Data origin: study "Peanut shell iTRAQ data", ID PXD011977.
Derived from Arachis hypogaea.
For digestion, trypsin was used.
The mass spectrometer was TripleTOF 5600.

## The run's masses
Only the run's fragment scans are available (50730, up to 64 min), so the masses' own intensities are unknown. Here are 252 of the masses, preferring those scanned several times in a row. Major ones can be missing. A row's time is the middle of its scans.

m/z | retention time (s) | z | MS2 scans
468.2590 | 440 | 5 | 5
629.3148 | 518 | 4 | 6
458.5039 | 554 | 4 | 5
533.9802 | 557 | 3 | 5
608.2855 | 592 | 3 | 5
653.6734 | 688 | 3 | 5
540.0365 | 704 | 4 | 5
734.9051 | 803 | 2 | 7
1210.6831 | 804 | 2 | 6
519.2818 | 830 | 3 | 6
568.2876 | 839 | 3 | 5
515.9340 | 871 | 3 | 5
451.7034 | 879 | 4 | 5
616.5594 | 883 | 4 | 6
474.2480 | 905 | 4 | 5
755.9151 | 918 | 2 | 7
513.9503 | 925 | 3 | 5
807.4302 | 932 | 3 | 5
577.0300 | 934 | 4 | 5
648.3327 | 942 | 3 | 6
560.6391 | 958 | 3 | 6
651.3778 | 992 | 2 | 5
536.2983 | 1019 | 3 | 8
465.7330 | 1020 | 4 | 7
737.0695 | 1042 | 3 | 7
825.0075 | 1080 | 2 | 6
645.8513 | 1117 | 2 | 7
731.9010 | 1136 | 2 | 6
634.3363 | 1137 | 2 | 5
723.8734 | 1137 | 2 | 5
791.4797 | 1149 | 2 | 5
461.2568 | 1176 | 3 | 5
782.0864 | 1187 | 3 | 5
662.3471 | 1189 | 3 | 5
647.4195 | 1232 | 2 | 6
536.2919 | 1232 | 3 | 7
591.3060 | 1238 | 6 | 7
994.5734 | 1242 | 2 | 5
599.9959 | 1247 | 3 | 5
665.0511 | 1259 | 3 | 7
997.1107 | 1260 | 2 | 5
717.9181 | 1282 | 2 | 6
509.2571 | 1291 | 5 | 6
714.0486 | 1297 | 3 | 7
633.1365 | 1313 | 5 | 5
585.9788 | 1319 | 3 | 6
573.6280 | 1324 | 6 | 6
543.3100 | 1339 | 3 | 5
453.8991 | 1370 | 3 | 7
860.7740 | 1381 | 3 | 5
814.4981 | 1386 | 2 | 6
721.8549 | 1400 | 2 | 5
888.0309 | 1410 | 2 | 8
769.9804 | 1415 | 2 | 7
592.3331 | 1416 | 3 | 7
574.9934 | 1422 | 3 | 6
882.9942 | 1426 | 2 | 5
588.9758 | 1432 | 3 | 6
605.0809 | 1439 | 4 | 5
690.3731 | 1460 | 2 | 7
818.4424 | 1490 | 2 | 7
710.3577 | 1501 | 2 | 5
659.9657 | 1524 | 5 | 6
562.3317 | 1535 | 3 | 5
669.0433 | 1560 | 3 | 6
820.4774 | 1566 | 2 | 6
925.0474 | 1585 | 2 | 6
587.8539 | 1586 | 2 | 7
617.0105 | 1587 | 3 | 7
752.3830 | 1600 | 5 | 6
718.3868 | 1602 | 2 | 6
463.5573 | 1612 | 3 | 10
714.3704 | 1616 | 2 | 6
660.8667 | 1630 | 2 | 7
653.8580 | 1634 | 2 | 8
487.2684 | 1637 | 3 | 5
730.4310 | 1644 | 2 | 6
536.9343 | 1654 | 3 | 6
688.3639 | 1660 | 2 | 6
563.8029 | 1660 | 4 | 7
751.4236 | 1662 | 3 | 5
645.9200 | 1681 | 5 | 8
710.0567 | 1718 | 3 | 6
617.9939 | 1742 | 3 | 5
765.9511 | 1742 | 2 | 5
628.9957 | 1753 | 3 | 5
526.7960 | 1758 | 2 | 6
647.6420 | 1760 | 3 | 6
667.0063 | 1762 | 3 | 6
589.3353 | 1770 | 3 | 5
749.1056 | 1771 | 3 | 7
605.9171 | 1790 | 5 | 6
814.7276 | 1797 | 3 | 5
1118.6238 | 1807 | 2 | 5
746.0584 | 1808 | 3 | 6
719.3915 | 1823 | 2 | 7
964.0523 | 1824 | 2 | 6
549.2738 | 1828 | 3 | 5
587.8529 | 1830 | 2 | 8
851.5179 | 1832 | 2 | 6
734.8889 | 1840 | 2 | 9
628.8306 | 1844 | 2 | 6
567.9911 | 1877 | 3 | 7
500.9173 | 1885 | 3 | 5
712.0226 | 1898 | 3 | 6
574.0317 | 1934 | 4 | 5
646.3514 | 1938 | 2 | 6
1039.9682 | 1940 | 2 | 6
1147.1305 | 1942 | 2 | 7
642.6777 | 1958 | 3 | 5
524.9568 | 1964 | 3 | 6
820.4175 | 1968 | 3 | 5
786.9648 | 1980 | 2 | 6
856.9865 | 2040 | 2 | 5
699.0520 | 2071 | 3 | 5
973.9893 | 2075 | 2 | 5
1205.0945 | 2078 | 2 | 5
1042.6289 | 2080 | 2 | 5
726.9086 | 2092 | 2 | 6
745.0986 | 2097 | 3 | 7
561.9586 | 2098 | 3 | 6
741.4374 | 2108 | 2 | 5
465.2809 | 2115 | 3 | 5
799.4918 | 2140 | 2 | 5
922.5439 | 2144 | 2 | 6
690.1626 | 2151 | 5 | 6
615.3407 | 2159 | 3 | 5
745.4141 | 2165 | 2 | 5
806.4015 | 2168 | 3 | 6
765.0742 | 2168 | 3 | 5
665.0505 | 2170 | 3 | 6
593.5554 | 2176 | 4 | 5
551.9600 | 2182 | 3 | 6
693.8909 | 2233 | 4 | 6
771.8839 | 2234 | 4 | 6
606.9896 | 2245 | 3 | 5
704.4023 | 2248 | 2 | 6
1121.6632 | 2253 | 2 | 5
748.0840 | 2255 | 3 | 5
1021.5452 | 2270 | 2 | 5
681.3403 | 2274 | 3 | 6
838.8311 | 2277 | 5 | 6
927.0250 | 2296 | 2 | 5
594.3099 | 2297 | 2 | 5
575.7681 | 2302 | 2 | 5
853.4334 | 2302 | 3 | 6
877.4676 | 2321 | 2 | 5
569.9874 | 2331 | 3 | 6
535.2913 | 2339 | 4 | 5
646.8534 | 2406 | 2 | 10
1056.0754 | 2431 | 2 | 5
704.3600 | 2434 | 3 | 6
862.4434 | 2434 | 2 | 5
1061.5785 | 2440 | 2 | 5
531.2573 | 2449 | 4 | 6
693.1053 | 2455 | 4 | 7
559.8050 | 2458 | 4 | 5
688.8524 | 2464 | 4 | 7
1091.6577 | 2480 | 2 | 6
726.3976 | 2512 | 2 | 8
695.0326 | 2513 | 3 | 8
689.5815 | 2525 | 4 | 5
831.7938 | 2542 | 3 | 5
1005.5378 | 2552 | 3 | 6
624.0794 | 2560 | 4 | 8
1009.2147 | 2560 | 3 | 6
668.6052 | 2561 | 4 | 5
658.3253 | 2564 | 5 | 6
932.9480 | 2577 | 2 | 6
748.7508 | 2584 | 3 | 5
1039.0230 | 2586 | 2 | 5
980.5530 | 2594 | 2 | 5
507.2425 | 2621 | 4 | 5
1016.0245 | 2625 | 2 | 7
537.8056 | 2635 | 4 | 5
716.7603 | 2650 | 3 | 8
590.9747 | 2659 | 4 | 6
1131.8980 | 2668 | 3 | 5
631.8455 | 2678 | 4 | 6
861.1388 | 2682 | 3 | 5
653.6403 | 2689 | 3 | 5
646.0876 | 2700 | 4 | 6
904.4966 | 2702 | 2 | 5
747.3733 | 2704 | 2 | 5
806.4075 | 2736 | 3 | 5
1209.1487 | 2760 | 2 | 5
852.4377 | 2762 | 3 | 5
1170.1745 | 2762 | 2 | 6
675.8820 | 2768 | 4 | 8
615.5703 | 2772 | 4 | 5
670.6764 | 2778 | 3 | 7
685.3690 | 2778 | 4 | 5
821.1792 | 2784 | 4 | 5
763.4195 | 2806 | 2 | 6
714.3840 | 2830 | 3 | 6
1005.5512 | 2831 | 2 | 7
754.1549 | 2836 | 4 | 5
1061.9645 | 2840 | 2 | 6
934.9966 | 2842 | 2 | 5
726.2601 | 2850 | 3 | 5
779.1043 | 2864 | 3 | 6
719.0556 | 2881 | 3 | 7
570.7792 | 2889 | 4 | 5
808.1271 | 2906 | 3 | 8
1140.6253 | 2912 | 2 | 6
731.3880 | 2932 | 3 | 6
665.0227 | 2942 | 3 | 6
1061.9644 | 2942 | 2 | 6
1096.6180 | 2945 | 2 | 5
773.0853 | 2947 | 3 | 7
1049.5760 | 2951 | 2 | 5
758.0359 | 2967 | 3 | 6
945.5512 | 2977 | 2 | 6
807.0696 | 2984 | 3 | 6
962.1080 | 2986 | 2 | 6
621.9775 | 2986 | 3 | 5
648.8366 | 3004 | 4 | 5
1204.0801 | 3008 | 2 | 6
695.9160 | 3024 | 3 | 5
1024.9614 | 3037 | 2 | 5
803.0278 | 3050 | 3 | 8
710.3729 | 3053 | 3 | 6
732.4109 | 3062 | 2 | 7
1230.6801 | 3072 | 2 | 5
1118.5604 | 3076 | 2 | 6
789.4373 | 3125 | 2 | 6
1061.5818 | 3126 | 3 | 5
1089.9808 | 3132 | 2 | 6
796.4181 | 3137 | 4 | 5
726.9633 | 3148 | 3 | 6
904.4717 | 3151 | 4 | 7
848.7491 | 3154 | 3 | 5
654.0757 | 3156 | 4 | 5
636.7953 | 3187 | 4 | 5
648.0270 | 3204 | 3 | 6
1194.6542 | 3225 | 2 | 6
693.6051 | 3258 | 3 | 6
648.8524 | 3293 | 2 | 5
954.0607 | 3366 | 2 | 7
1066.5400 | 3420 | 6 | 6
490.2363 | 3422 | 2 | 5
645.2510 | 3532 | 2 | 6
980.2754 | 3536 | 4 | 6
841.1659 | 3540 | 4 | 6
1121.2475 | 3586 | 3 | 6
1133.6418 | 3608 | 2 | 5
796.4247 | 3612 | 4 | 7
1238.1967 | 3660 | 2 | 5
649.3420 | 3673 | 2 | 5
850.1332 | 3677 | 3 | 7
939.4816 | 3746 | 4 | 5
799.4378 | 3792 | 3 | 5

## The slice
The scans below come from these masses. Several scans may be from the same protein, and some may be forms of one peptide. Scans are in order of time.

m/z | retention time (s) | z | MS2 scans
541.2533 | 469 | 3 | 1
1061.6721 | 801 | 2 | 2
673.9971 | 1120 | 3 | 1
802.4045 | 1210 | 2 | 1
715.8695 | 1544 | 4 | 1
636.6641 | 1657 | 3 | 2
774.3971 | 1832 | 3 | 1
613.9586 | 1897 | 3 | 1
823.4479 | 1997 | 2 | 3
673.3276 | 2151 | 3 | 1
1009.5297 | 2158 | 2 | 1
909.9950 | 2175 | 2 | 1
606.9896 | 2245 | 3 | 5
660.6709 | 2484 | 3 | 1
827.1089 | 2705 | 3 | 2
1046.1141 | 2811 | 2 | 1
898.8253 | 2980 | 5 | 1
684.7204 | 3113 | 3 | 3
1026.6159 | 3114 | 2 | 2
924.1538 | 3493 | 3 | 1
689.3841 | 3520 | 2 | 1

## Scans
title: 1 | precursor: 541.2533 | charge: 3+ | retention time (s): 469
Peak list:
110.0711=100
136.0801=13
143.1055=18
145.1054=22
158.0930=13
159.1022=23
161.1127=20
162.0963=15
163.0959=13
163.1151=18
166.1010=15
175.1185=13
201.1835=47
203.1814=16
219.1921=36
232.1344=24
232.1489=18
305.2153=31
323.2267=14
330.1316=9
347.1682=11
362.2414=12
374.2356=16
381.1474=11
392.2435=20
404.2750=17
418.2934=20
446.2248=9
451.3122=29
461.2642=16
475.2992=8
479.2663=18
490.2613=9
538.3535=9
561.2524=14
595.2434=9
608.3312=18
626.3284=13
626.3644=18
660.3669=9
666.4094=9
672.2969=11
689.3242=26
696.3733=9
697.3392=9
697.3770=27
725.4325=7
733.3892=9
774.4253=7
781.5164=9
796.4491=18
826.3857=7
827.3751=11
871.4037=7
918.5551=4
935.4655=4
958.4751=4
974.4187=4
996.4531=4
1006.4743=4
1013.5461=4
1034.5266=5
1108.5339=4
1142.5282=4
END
Assignments: no assignments
Candidate peptides: no reliable match

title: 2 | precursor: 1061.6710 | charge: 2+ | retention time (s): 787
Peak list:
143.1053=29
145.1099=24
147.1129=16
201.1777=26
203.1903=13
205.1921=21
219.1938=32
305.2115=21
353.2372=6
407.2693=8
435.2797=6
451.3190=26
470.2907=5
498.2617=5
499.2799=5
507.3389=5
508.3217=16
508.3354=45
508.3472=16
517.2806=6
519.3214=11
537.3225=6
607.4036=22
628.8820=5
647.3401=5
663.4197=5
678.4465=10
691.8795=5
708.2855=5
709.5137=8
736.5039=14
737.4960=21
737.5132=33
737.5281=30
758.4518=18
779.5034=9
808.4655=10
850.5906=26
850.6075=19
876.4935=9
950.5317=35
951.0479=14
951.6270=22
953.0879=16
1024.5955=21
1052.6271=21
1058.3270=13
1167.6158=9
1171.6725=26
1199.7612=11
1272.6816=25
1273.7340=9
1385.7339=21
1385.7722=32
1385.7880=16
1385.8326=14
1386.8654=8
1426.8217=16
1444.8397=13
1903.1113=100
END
Assignments:
* 451.3190 = y1
* 508.3354 = y2
* 607.4036 = y3
* 678.4465 = y4
* 779.5034 = y5
* 1024.5955 = y8
* 1171.6725 = y9
* 1385.7880 = y11
* 737.5132 = b1
* 850.5906 = b2
* 951.6270 = b3
* 1199.7612 = b5
* 1444.8397 = b8
* 758.4518 = b9^2
* 709.5137 = a1
* 305.2115 = cleaved tag
Candidate peptides:
  (itraq8)-K(itraq8)ITFTGSTAVGK(itraq8): 99%
From: Succinate-semialdehyde dehydrogenase (Ahy_A07g035935, A0A445CEU3)

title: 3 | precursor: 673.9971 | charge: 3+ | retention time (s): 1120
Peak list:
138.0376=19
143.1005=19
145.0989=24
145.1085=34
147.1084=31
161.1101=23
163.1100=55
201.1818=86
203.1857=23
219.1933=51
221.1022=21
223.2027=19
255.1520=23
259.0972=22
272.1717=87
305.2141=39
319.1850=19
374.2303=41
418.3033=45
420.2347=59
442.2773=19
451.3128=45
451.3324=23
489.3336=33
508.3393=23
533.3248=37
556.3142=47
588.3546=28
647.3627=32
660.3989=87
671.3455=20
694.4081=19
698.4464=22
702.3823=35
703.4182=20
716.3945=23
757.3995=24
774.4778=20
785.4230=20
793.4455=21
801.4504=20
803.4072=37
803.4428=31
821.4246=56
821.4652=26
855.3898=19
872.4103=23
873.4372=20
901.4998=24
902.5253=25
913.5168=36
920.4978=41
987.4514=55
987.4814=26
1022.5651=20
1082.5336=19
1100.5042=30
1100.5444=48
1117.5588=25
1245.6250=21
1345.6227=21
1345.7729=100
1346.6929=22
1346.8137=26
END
Assignments:
* 272.1717 = y2
* 442.2773 = y4
* 556.3142 = y5
* 671.3455 = y6
* 872.4103 = y8
* 987.4514 = y9
* 1100.5444 = y10
* 420.2347 = b1
* 533.3248 = b2
* 647.3627 = b3
* 821.4246 = b5
* 920.4978 = b6
* 855.3898 = y8-NH3
* 1082.5336 = y10-H2O
* 716.3945 = b4-H2O
* 803.4072 = b5-H2O
* 1245.6250 = b9-NH3
* 305.2141 = cleaved tag
Candidate peptides:
  (itraq8)-DLNSSVLDNSDNAVPR: 99%
From: Peroxisomal membrane protein PEX14 (Ahy_B09g094983, A0A444XCK2)

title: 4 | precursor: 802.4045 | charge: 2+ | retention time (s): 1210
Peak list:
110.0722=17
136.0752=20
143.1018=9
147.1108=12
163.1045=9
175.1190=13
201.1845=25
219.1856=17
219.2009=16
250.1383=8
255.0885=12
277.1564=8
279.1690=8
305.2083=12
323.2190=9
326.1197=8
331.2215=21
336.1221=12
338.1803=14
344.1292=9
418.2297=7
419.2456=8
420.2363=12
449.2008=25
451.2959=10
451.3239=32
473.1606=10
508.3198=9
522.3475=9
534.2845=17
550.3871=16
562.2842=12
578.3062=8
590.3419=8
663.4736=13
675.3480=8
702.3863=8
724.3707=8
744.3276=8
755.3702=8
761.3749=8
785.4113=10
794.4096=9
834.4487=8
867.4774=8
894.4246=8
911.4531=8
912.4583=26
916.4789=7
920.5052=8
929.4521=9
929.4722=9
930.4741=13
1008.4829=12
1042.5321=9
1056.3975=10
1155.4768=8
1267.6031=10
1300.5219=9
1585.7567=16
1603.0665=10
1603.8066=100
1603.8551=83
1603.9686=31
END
Assignments:
* 175.1190 = y1
* 331.2215 = y2
* 761.3749 = y6
* 929.4722 = y8
* 1042.5321 = y9
* 277.1564 = b2
* 449.2008 = b4
* 562.2842 = b5
* 911.4531 = y8-H2O
* 136.0752 = Y immonium
Candidate peptides:
  IYGDIIPAPMSDRR: 80%
From: Succinate-semialdehyde dehydrogenase (Ahy_A07g035935, A0A445CEU3), if the peptide is right

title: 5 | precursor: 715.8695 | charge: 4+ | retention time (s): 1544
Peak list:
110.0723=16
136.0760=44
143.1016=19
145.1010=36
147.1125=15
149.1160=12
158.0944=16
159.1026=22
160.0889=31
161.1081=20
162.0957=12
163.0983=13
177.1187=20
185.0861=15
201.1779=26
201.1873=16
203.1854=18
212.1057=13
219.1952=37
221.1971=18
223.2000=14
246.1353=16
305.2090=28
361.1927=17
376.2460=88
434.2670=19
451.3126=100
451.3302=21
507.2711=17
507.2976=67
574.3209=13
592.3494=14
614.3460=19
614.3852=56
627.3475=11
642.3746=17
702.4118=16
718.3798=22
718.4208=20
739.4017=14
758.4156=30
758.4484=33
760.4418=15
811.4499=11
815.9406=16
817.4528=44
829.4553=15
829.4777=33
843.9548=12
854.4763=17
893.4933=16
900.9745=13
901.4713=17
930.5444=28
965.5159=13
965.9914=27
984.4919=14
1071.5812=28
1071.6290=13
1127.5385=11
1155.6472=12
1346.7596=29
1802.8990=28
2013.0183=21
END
Assignments:
* 451.3126 = y1
* 614.3852 = y2
* 758.4484 = y4
* 829.4777 = y5
* 1071.5812 = y17^2
* 376.2460 = b1
* 507.2976 = b2
* 718.3798 = b4
* 817.4528 = b5
* 930.5444 = b6
* 1346.7596 = b9
* 843.9548 = b13^2
* 900.9745 = b14^2
* 811.4499 = y5-H2O
* 2013.0183 = b16-H2O
* 212.1057 = int PN
* 136.0760 = Y immonium
* 901.4713 = b14^2 isotope
Candidate peptides:
  (itraq8)-AMPNVLM(ox)LRPADGNETAGSYK(itraq8) selected as M+1: 50%
  (itraq8)-AMPNVLM(ox)LRPADGN(deam)ETAGSYK(itraq8): 50%
From: transketolase (Ahy_A02g006335, A0A445EA33)

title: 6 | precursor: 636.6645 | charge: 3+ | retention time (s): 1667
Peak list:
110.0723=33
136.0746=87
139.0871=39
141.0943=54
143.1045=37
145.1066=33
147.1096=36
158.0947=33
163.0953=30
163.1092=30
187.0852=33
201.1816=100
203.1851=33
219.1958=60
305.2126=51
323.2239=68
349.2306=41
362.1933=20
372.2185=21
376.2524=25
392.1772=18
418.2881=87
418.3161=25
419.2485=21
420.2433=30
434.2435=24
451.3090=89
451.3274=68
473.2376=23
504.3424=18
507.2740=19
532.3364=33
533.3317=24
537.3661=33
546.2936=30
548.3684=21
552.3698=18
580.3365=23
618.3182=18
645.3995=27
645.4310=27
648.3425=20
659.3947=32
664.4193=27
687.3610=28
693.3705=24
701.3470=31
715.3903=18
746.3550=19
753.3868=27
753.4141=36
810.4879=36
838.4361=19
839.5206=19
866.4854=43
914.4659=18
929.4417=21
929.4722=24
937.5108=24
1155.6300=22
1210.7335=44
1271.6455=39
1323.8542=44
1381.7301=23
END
Assignments:
* 929.4722 = y8
* 1155.6300 = y10
* 753.4141 = b4
* 866.4854 = b5
* 158.0947 = y1-NH3
* 136.0746 = Y immonium
* 305.2126 = cleaved tag
Candidate peptides:
  (itraq8)-IYGDIIPAPMSDRR: 60%
From: Succinate-semialdehyde dehydrogenase (Ahy_A07g035935, A0A445CEU3), if the peptide is right

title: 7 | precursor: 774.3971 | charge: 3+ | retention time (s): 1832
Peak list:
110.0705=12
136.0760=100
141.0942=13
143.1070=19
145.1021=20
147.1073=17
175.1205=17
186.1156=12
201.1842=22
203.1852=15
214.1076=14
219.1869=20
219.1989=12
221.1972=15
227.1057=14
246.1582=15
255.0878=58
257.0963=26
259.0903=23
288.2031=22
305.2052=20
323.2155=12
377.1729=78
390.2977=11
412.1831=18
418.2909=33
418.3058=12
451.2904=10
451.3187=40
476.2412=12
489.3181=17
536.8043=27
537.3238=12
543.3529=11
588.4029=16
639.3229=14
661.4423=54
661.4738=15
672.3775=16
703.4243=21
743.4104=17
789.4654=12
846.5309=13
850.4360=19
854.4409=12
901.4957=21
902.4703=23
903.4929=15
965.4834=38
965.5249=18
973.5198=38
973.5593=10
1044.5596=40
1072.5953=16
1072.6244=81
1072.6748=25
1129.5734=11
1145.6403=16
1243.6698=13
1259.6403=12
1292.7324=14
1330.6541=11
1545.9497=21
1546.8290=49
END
Assignments:
* 175.1205 = y1
* 246.1582 = y2
* 543.3529 = y5
* 902.4703 = y8
* 973.5198 = y9
* 1044.5596 = y10
* 1259.6403 = y12
* 418.2909 = b1
* 588.4029 = b3
* 703.4243 = b4
* 965.4834 = b6
* 1330.6541 = b10-H2O
* 390.2977 = a1
Candidate peptides:
  (itraq8)-IAVDM(ox)DPNTAAETEALIAR: 99%
From: HSR203J protein (hsr203J, D5LG62)

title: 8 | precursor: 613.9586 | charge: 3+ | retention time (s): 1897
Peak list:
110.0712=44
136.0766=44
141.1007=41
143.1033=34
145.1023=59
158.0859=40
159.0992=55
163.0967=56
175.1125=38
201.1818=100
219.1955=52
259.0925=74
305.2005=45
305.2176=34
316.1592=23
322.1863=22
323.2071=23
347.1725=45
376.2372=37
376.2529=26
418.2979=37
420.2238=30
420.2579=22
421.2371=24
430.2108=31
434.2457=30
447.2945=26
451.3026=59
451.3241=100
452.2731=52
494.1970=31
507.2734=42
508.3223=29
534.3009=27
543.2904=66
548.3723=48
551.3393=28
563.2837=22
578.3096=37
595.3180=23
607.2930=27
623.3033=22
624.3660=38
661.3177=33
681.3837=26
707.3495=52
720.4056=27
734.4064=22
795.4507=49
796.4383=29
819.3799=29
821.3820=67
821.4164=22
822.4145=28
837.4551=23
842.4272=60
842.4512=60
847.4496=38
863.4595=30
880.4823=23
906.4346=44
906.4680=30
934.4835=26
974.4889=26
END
Assignments:
* 347.1725 = y3
* 494.1970 = y4
* 607.2930 = y5
* 906.4346 = y8
* 507.2734 = b2
* 578.3096 = b3
* 707.3495 = b4
* 821.3820 = b5
* 934.4835 = b6
* 543.2904 = y5-CH4SO
* 623.3033 = y11-NH3^2
* 974.4889 = b7-NH3
Candidate peptides:
  (itraq8)-DSAENLGELLM(ox)GDR: 99%
From: Major facilitator superfamily (MFS) profile domain-containing protein (Ahy_B01g055239, A0A445AVP1)

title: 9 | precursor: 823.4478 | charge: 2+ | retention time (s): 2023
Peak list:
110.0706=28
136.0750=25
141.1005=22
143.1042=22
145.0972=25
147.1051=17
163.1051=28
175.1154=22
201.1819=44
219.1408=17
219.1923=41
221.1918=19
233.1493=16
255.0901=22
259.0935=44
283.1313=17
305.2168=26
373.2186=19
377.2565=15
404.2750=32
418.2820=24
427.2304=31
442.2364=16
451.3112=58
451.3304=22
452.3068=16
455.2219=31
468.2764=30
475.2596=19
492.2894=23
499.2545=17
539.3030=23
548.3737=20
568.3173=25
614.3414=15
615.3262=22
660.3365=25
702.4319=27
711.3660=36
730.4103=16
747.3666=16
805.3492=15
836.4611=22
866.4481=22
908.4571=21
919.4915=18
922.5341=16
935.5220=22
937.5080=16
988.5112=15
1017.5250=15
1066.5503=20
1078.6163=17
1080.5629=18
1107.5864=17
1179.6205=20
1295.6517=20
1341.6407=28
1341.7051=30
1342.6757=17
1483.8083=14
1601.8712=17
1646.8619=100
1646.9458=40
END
Assignments:
* 492.2894 = y4
* 836.4611 = y8
* 935.5220 = y9
* 1107.5864 = y11
* 468.2764 = b1
* 539.3030 = b2
* 711.3660 = b4
* 475.2596 = y4-NH3
* 136.0750 = Y immonium
Candidate peptides:
  (itraq8)-YAGDVSSGIIFGR: 90%
From: Cytosol aminopeptidase domain-containing protein (Ahy_A01g001368, A0A445EN18)

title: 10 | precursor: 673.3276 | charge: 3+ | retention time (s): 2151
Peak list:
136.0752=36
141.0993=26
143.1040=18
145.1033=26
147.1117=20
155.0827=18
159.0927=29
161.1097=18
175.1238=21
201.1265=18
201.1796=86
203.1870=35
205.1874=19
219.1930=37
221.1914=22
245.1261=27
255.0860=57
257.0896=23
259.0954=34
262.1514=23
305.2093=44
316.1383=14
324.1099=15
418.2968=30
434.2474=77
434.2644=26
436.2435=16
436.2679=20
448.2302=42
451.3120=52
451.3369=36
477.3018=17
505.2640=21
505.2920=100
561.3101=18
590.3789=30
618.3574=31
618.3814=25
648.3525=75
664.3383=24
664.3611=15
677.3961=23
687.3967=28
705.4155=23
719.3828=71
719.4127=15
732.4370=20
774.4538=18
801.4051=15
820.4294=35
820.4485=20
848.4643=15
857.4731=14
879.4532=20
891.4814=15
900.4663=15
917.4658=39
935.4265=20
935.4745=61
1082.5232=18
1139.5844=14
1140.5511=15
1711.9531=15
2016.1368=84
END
Assignments:
* 262.1514 = y2
* 448.2302 = y3
* 561.3101 = y4
* 648.3525 = y5
* 719.3828 = y6
* 820.4294 = y7
* 935.4745 = y8
* 1082.5232 = y9
* 434.2474 = b1
* 505.2920 = b2
* 618.3814 = b3
* 705.4155 = b4
* 245.1261 = y2-NH3
* 917.4658 = y8-H2O
* 687.3967 = b4-H2O
* 477.3018 = a2
* 590.3789 = a3
* 159.0927 = W immonium
Candidate peptides:
  (itraq8)-EALSSSGFDTASLWSR: 99%
From: PB1-like domain-containing protein (Ahy_A08g040669, A0A445BZZ4)

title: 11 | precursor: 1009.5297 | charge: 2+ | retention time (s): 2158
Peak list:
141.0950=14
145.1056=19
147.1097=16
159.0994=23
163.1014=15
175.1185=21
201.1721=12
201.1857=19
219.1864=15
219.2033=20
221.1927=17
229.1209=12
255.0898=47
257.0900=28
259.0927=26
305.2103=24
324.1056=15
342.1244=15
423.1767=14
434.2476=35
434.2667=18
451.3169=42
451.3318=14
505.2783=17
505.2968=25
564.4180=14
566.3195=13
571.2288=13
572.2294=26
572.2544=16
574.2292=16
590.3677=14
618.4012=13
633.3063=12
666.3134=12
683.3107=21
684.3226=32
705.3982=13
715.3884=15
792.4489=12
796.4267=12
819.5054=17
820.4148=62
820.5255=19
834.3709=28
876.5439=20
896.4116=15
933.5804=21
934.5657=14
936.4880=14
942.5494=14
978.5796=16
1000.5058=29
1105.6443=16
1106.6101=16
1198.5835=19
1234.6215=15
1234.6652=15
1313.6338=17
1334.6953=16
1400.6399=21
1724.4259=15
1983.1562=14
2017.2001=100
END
Same neutral mass as scan 10, at another charge and at about the same time. Recurring here: scan 10's b1, b2 and y7.
Assignments:
* 175.1185 = y1
* 820.4148 = y7
* 1313.6338 = y12
* 1400.6399 = y13
* 434.2476 = b1
* 505.2968 = b2
* 705.3982 = b4
* 792.4489 = b5
* 936.4880 = b7
* 1198.5835 = b9
* 1000.5058 = parent-H2O^2
* 305.2103 = cleaved tag
Candidate peptides:
  (itraq8)-EALSSSGFDTASLWSR: 99%
From: PB1-like domain-containing protein (Ahy_A08g040669, A0A445BZZ4)

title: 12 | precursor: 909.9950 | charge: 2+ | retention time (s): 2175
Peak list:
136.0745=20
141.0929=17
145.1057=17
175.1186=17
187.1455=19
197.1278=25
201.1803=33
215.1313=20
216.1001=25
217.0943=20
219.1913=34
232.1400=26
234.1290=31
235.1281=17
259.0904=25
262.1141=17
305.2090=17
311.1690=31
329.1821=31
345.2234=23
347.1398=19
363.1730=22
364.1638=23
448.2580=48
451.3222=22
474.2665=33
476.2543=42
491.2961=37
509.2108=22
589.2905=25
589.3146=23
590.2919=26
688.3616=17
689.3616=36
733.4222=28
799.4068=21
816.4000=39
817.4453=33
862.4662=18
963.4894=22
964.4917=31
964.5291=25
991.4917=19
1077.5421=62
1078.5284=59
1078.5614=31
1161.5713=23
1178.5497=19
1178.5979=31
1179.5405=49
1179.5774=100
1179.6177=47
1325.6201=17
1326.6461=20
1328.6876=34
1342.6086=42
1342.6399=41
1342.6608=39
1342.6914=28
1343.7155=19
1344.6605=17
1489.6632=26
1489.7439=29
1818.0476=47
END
Assignments:
* 451.3222 = y1
* 1328.6876 = y8
* 491.2961 = b1
* 733.4222 = b3
* 862.4662 = b4
* 991.4917 = b5
Candidate peptides:
  (itraq8)-WLEEEFTEK(itraq8): 90%
From: Malate dehydrogenase [NADP], chloroplastic (Ahy_B09g098555, A0A444XRL1)

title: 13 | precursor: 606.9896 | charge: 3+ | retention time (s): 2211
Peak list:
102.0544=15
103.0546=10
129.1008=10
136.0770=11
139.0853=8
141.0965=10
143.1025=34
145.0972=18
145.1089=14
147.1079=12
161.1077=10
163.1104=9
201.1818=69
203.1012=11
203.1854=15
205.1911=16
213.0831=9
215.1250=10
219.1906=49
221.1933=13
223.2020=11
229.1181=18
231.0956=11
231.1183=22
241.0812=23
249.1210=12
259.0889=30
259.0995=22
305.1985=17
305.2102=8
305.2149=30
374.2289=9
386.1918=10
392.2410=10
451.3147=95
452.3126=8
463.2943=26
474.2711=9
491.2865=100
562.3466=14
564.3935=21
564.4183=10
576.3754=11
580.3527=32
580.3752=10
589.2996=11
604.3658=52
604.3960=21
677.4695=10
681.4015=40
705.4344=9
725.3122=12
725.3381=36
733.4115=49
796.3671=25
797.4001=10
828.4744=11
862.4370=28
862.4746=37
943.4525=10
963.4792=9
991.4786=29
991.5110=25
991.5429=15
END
The same neutral mass as scan 12, in a different charge state. Shared peaks include that scan's b1, b3, b4, b5 and y1.
Assignments:
* 451.3147 = y1
* 580.3527 = y2
* 681.4015 = y3
* 828.4744 = y4
* 491.2865 = b1
* 604.3658 = b2
* 733.4115 = b3
* 862.4746 = b4
* 991.5110 = b5
* 562.3466 = y2-H2O
* 463.2943 = a1
* 576.3754 = a2
* 705.4344 = a3
* 102.0544 = E immonium
* 305.2102 = cleaved tag
Candidate peptides:
  (itraq8)-WLEEEFTEK(itraq8): 99%
From: Malate dehydrogenase [NADP], chloroplastic (Ahy_B09g098555, A0A444XRL1)

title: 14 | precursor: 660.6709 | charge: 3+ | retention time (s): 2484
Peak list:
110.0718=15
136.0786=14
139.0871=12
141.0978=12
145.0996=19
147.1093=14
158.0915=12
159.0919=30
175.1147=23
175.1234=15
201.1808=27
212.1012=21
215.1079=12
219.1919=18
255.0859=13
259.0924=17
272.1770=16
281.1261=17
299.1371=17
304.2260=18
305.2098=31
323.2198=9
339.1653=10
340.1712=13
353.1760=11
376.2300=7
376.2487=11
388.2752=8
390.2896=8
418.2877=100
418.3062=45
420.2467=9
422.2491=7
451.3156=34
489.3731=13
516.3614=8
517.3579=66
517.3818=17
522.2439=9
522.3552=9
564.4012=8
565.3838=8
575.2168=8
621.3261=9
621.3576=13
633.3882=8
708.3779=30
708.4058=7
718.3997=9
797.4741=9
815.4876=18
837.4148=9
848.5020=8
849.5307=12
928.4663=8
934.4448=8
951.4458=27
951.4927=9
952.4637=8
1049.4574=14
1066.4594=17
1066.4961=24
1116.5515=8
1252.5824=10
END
Assignments:
* 175.1147 = y1
* 621.3576 = y4
* 708.3779 = y5
* 837.4148 = y6
* 951.4458 = y7
* 1066.4961 = y8
* 1252.5824 = y10
* 418.2877 = b1
* 517.3579 = b2
* 815.4876 = b5
* 158.0915 = y1-NH3
* 934.4448 = y7-NH3
* 1049.4574 = y8-NH3
* 797.4741 = b5-H2O
* 489.3731 = a2
* 159.0919 = W immonium
* 305.2098 = cleaved tag
Candidate peptides:
  (itraq8)-LVPNSVDNESFWLR: 99%
From: BSD domain-containing protein (Ahy_A06g026566, A0A445CKW8)

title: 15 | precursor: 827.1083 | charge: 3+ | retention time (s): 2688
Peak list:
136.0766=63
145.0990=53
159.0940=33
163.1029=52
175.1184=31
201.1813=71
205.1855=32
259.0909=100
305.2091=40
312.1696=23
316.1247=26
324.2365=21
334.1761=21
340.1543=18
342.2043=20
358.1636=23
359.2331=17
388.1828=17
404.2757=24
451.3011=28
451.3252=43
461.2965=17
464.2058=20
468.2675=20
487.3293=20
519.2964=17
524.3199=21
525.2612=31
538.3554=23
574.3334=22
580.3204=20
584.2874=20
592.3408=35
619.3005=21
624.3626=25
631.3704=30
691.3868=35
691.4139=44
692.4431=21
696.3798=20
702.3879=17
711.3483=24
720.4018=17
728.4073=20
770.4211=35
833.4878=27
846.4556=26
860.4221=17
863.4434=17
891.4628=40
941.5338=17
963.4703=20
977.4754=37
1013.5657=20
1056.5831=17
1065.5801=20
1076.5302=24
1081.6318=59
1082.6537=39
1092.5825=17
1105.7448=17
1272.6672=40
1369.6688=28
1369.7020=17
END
Assignments:
* 175.1184 = y1
* 359.2331 = y3
* 977.4754 = y9
* 1076.5302 = y10
* 1272.6672 = y12
* 1369.7020 = y13
* 846.4556 = y16^2
* 592.3408 = b2
* 691.4139 = b3
* 1013.5657 = b6
* 574.3334 = b2-H2O
* 159.0940 = W immonium
Candidate peptides:
  (itraq8)-TWVPPQPPPVVMSEAAEAIR: 99%
From: Peroxisomal membrane protein PEX14 (Ahy_B09g094983, A0A444XCK2)

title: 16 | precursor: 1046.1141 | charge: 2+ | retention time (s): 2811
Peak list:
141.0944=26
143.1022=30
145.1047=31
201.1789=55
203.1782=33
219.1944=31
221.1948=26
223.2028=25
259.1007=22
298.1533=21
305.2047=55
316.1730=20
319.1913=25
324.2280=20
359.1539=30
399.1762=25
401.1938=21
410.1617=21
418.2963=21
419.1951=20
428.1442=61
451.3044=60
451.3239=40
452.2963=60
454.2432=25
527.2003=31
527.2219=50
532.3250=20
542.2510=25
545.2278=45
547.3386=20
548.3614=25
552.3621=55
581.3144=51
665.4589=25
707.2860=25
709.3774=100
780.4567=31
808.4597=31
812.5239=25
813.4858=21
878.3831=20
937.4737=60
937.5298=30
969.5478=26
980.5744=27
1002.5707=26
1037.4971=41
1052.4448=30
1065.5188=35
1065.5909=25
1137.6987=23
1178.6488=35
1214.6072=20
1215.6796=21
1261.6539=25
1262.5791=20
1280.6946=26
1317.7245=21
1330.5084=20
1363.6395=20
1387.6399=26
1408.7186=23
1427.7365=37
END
Assignments:
* 451.3239 = y1
* 552.3621 = y2
* 665.4589 = y3
* 812.5239 = y4
* 581.3144 = b2
* 709.3774 = b3
* 808.4597 = b4
* 1178.6488 = b7
* 1137.6987 = y7-NH3
* 1261.6539 = b8-H2O
* 1408.7186 = b9-H2O
Candidate peptides:
  (itraq8)-FEQVEQLTFLTK(itraq8): 99%
From: Eukaryotic translation initiation factor 3 subunit C (Ahy_B05g078642, A0A444Z7Q6)

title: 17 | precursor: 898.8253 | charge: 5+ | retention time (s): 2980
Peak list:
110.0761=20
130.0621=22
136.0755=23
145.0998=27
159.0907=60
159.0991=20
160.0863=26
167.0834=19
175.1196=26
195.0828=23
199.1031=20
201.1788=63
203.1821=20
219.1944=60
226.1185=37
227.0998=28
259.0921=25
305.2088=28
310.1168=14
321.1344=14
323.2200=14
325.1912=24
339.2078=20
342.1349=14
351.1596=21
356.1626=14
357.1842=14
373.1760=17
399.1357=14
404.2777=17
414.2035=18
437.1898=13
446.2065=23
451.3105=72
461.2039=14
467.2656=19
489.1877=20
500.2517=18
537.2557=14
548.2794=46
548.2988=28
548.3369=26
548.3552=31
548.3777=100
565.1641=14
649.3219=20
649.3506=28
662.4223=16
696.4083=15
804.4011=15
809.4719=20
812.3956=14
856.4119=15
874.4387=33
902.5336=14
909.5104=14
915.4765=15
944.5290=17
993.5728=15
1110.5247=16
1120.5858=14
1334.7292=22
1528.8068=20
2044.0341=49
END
Assignments:
* 451.3105 = y1
* 548.3777 = y2
* 662.4223 = y3
* 809.4719 = y4
* 993.5728 = y6
* 548.2988 = b3
* 649.3506 = b4
* 1120.5858 = b8
* 1334.7292 = b10
* 1528.8068 = b12
* 2044.0341 = b16
* 446.2065 = int PSFN
* 136.0755 = Y immonium
* 159.0907 = W immonium
Candidate peptides:
  (itraq8)-GADTPQVFTIHGLWTDYNDGTWPEC(cam)C(cam)NGPSFNPK(itraq8): 90%
From: Cytochrome b561 and DOMON domain-containing protein (Ahy_A02g009807, A0A445EI74)

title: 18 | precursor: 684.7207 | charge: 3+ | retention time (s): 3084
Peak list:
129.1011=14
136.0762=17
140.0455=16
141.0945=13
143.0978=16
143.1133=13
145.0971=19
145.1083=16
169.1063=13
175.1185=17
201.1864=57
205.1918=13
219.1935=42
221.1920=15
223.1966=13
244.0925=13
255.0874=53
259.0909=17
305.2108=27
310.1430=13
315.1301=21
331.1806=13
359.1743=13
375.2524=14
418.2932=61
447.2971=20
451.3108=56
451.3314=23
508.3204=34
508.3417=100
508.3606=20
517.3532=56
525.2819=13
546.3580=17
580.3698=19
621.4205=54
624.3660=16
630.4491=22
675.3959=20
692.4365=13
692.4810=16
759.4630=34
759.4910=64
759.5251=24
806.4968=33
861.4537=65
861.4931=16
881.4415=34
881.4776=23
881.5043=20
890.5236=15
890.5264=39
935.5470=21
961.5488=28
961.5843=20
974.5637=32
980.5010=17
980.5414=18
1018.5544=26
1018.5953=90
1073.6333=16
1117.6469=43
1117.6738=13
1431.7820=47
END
Assignments:
* 451.3108 = y1
* 508.3417 = y2
* 621.4205 = y3
* 806.4968 = y5
* 935.5470 = y6
* 418.2932 = b1
* 630.4491 = b3
* 759.4910 = b4
* 890.5264 = b5
* 961.5843 = b6
* 1018.5953 = b7
* 1117.6469 = b8
* 1431.7820 = b11
* 1073.6333 = y8-H2O
* 315.1301 = int ENA
* 359.1743 = int MAGV
* 305.2108 = cleaved tag
Candidate peptides:
  (itraq8)-IVLEMAGVENALGK(itraq8): 99%
From: Small ribosomal subunit protein uS5c (Ahy_B10g101078, A0A444WYM2)

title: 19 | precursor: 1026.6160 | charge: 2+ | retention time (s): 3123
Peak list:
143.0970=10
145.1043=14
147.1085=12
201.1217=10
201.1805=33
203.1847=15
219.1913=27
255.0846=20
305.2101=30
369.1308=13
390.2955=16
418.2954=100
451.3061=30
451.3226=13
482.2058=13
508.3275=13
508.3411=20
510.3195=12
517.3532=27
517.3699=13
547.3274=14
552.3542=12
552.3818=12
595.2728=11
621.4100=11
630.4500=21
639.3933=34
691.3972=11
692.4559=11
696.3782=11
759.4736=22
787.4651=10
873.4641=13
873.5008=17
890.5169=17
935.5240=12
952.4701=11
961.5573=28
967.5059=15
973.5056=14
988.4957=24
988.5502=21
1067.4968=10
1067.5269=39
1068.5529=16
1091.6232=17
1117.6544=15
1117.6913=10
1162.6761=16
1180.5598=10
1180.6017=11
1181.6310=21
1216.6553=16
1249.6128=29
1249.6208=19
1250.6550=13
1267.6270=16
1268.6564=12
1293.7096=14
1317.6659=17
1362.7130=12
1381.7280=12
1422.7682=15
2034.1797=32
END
The same neutral mass as scan 18, at another charge. The peaks in common include that scan's b1, b3, b5, b8, y1 and y2.
Assignments:
* 451.3226 = y1
* 508.3411 = y2
* 692.4559 = y4
* 1091.6232 = y8
* 1162.6761 = y9
* 1293.7096 = y10
* 1422.7682 = y11
* 418.2954 = b1
* 517.3699 = b2
* 630.4500 = b3
* 890.5169 = b5
* 961.5573 = b6
* 1117.6544 = b8
* 390.2955 = a1
* 305.2101 = cleaved tag
Candidate peptides:
  (itraq8)-IVLEMAGVENALGK(itraq8): 99%
From: Small ribosomal subunit protein uS5c (Ahy_B10g101078, A0A444WYM2)

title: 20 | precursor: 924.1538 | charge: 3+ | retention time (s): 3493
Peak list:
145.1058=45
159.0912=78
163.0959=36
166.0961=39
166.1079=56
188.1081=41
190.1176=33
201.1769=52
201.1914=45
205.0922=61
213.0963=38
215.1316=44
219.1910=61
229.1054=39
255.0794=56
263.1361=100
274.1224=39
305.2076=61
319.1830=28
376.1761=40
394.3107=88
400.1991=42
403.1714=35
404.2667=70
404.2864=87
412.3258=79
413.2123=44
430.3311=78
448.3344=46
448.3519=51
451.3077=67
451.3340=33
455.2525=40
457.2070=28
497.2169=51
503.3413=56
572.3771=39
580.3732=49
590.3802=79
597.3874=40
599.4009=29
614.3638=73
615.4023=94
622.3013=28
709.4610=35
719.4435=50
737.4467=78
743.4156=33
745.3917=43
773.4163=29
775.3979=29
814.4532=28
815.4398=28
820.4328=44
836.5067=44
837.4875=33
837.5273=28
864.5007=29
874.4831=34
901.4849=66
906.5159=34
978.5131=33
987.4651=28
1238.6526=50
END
Assignments:
* 451.3077 = y1
* 614.3638 = y2
* 814.4532 = y4
* 901.4849 = y5
* 404.2864 = b1
* 503.3413 = b2
* 590.3802 = b3
* 737.4467 = b4
* 836.5067 = b5
* 1238.6526 = b8
* 572.3771 = b3-H2O
* 719.4435 = b4-H2O
* 159.0912 = W immonium
* 305.2076 = cleaved tag
Candidate peptides:
  (itraq8)-VVSFVSWELFNEQSEAYK(itraq8): 90%
From: transketolase (Ahy_A02g006335, A0A445EA33)

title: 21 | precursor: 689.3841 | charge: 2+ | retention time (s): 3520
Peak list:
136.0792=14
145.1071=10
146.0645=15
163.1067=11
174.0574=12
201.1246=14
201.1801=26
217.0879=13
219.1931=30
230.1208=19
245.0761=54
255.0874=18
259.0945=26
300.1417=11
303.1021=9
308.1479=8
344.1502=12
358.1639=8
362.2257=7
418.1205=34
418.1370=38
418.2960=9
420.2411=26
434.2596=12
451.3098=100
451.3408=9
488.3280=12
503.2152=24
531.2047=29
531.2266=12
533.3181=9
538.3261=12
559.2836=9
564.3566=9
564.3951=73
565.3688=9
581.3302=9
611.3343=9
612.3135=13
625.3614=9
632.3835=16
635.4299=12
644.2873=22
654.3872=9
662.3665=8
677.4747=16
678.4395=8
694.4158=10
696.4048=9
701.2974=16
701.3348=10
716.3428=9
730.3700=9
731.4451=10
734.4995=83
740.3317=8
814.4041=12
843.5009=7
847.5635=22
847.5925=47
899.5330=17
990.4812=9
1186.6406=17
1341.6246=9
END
Assignments:
* 451.3098 = y1
* 564.3951 = y2
* 677.4747 = y3
* 734.4995 = y4
* 847.5925 = y5
* 174.0574 = b1
* 303.1021 = b2
* 418.1205 = b3
* 531.2047 = b4
* 644.2873 = b5
* 701.2974 = b6
* 814.4041 = b7
* 146.0645 = a1
Candidate peptides:
  (ac)-MEDILGLIK(itraq8): 99%
From: C2 domain-containing protein (Ahy_B08g093216, A0A444Y5K2)

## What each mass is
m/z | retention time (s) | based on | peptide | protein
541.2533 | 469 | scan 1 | unlabelled | -
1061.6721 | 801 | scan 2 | (itraq8)-K(itraq8)ITFTGSTAVGK(itraq8) | Succinate-semialdehyde dehydrogenase (A0A445CEU3)
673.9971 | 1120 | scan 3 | (itraq8)-DLNSSVLDNSDNAVPR | Peroxisomal membrane protein PEX14 (A0A444XCK2)
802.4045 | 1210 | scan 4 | IYGDIIPAPMSDRR (uncertain) | Succinate-semialdehyde dehydrogenase (A0A445CEU3), if the peptide is right
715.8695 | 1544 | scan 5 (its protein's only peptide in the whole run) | (itraq8)-AMPNVLM(ox)LRPADGNETAGSYK(itraq8) selected as M+1 (uncertain) | transketolase (A0A445EA33) (rests on one peptide)
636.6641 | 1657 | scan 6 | (itraq8)-IYGDIIPAPMSDRR (uncertain) | Succinate-semialdehyde dehydrogenase (A0A445CEU3), if the peptide is right
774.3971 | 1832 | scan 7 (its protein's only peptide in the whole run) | (itraq8)-IAVDM(ox)DPNTAAETEALIAR | hsr203J (rests on one peptide)
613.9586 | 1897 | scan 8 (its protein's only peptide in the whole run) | (itraq8)-DSAENLGELLM(ox)GDR | Major facilitator superfamily (MFS) profile domain-containing protein (A0A445AVP1) (rests on one peptide)
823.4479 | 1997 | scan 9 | (itraq8)-YAGDVSSGIIFGR | Cytosol aminopeptidase domain-containing protein (A0A445EN18)
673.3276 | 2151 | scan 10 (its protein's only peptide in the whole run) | (itraq8)-EALSSSGFDTASLWSR | PB1-like domain-containing protein (A0A445BZZ4) (rests on one peptide)
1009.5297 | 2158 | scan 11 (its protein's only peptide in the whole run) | (itraq8)-EALSSSGFDTASLWSR | PB1-like domain-containing protein (A0A445BZZ4) (rests on one peptide)
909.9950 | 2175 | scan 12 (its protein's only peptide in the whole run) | (itraq8)-WLEEEFTEK(itraq8) | Malate dehydrogenase [NADP], chloroplastic (A0A444XRL1) (rests on one peptide)
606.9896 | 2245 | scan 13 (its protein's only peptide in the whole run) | (itraq8)-WLEEEFTEK(itraq8) | Malate dehydrogenase [NADP], chloroplastic (A0A444XRL1) (rests on one peptide)
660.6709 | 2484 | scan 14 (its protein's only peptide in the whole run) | (itraq8)-LVPNSVDNESFWLR | BSD domain-containing protein (A0A445CKW8) (rests on one peptide)
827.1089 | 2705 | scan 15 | (itraq8)-TWVPPQPPPVVMSEAAEAIR | Peroxisomal membrane protein PEX14 (A0A444XCK2)
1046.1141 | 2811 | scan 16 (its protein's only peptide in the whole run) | (itraq8)-FEQVEQLTFLTK(itraq8) | Eukaryotic translation initiation factor 3 subunit C (A0A444Z7Q6) (rests on one peptide)
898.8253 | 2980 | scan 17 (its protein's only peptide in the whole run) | (itraq8)-GADTPQVFTIHGLWTDYNDGTWPEC(cam)C(cam)NGPSFNPK(itraq8) | Cytochrome b561 and DOMON domain-containing protein (A0A445EI74) (rests on one peptide)
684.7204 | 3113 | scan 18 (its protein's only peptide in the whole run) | (itraq8)-IVLEMAGVENALGK(itraq8) | Small ribosomal subunit protein uS5c (A0A444WYM2) (rests on one peptide)
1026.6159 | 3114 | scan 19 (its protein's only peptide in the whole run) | (itraq8)-IVLEMAGVENALGK(itraq8) | Small ribosomal subunit protein uS5c (A0A444WYM2) (rests on one peptide)
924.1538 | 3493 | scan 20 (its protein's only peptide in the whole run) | (itraq8)-VVSFVSWELFNEQSEAYK(itraq8) | transketolase (A0A445EA33) (rests on one peptide)
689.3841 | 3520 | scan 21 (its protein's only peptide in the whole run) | (ac)-MEDILGLIK(itraq8) | C2 domain-containing protein (A0A444Y5K2) (rests on one peptide)

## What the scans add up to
- Scans 3 and 15: 2 peptides of Peroxisomal membrane protein PEX14 (Ahy_B09g094983, A0A444XCK2). These scans cover residues 422-437 and 469-488 of its 546 residues.
- Scans 5 and 20: 2 peptides of transketolase (Ahy_A02g006335, A0A445EA33). These scans cover residues 559-579 and 655-672 of its 738 residues.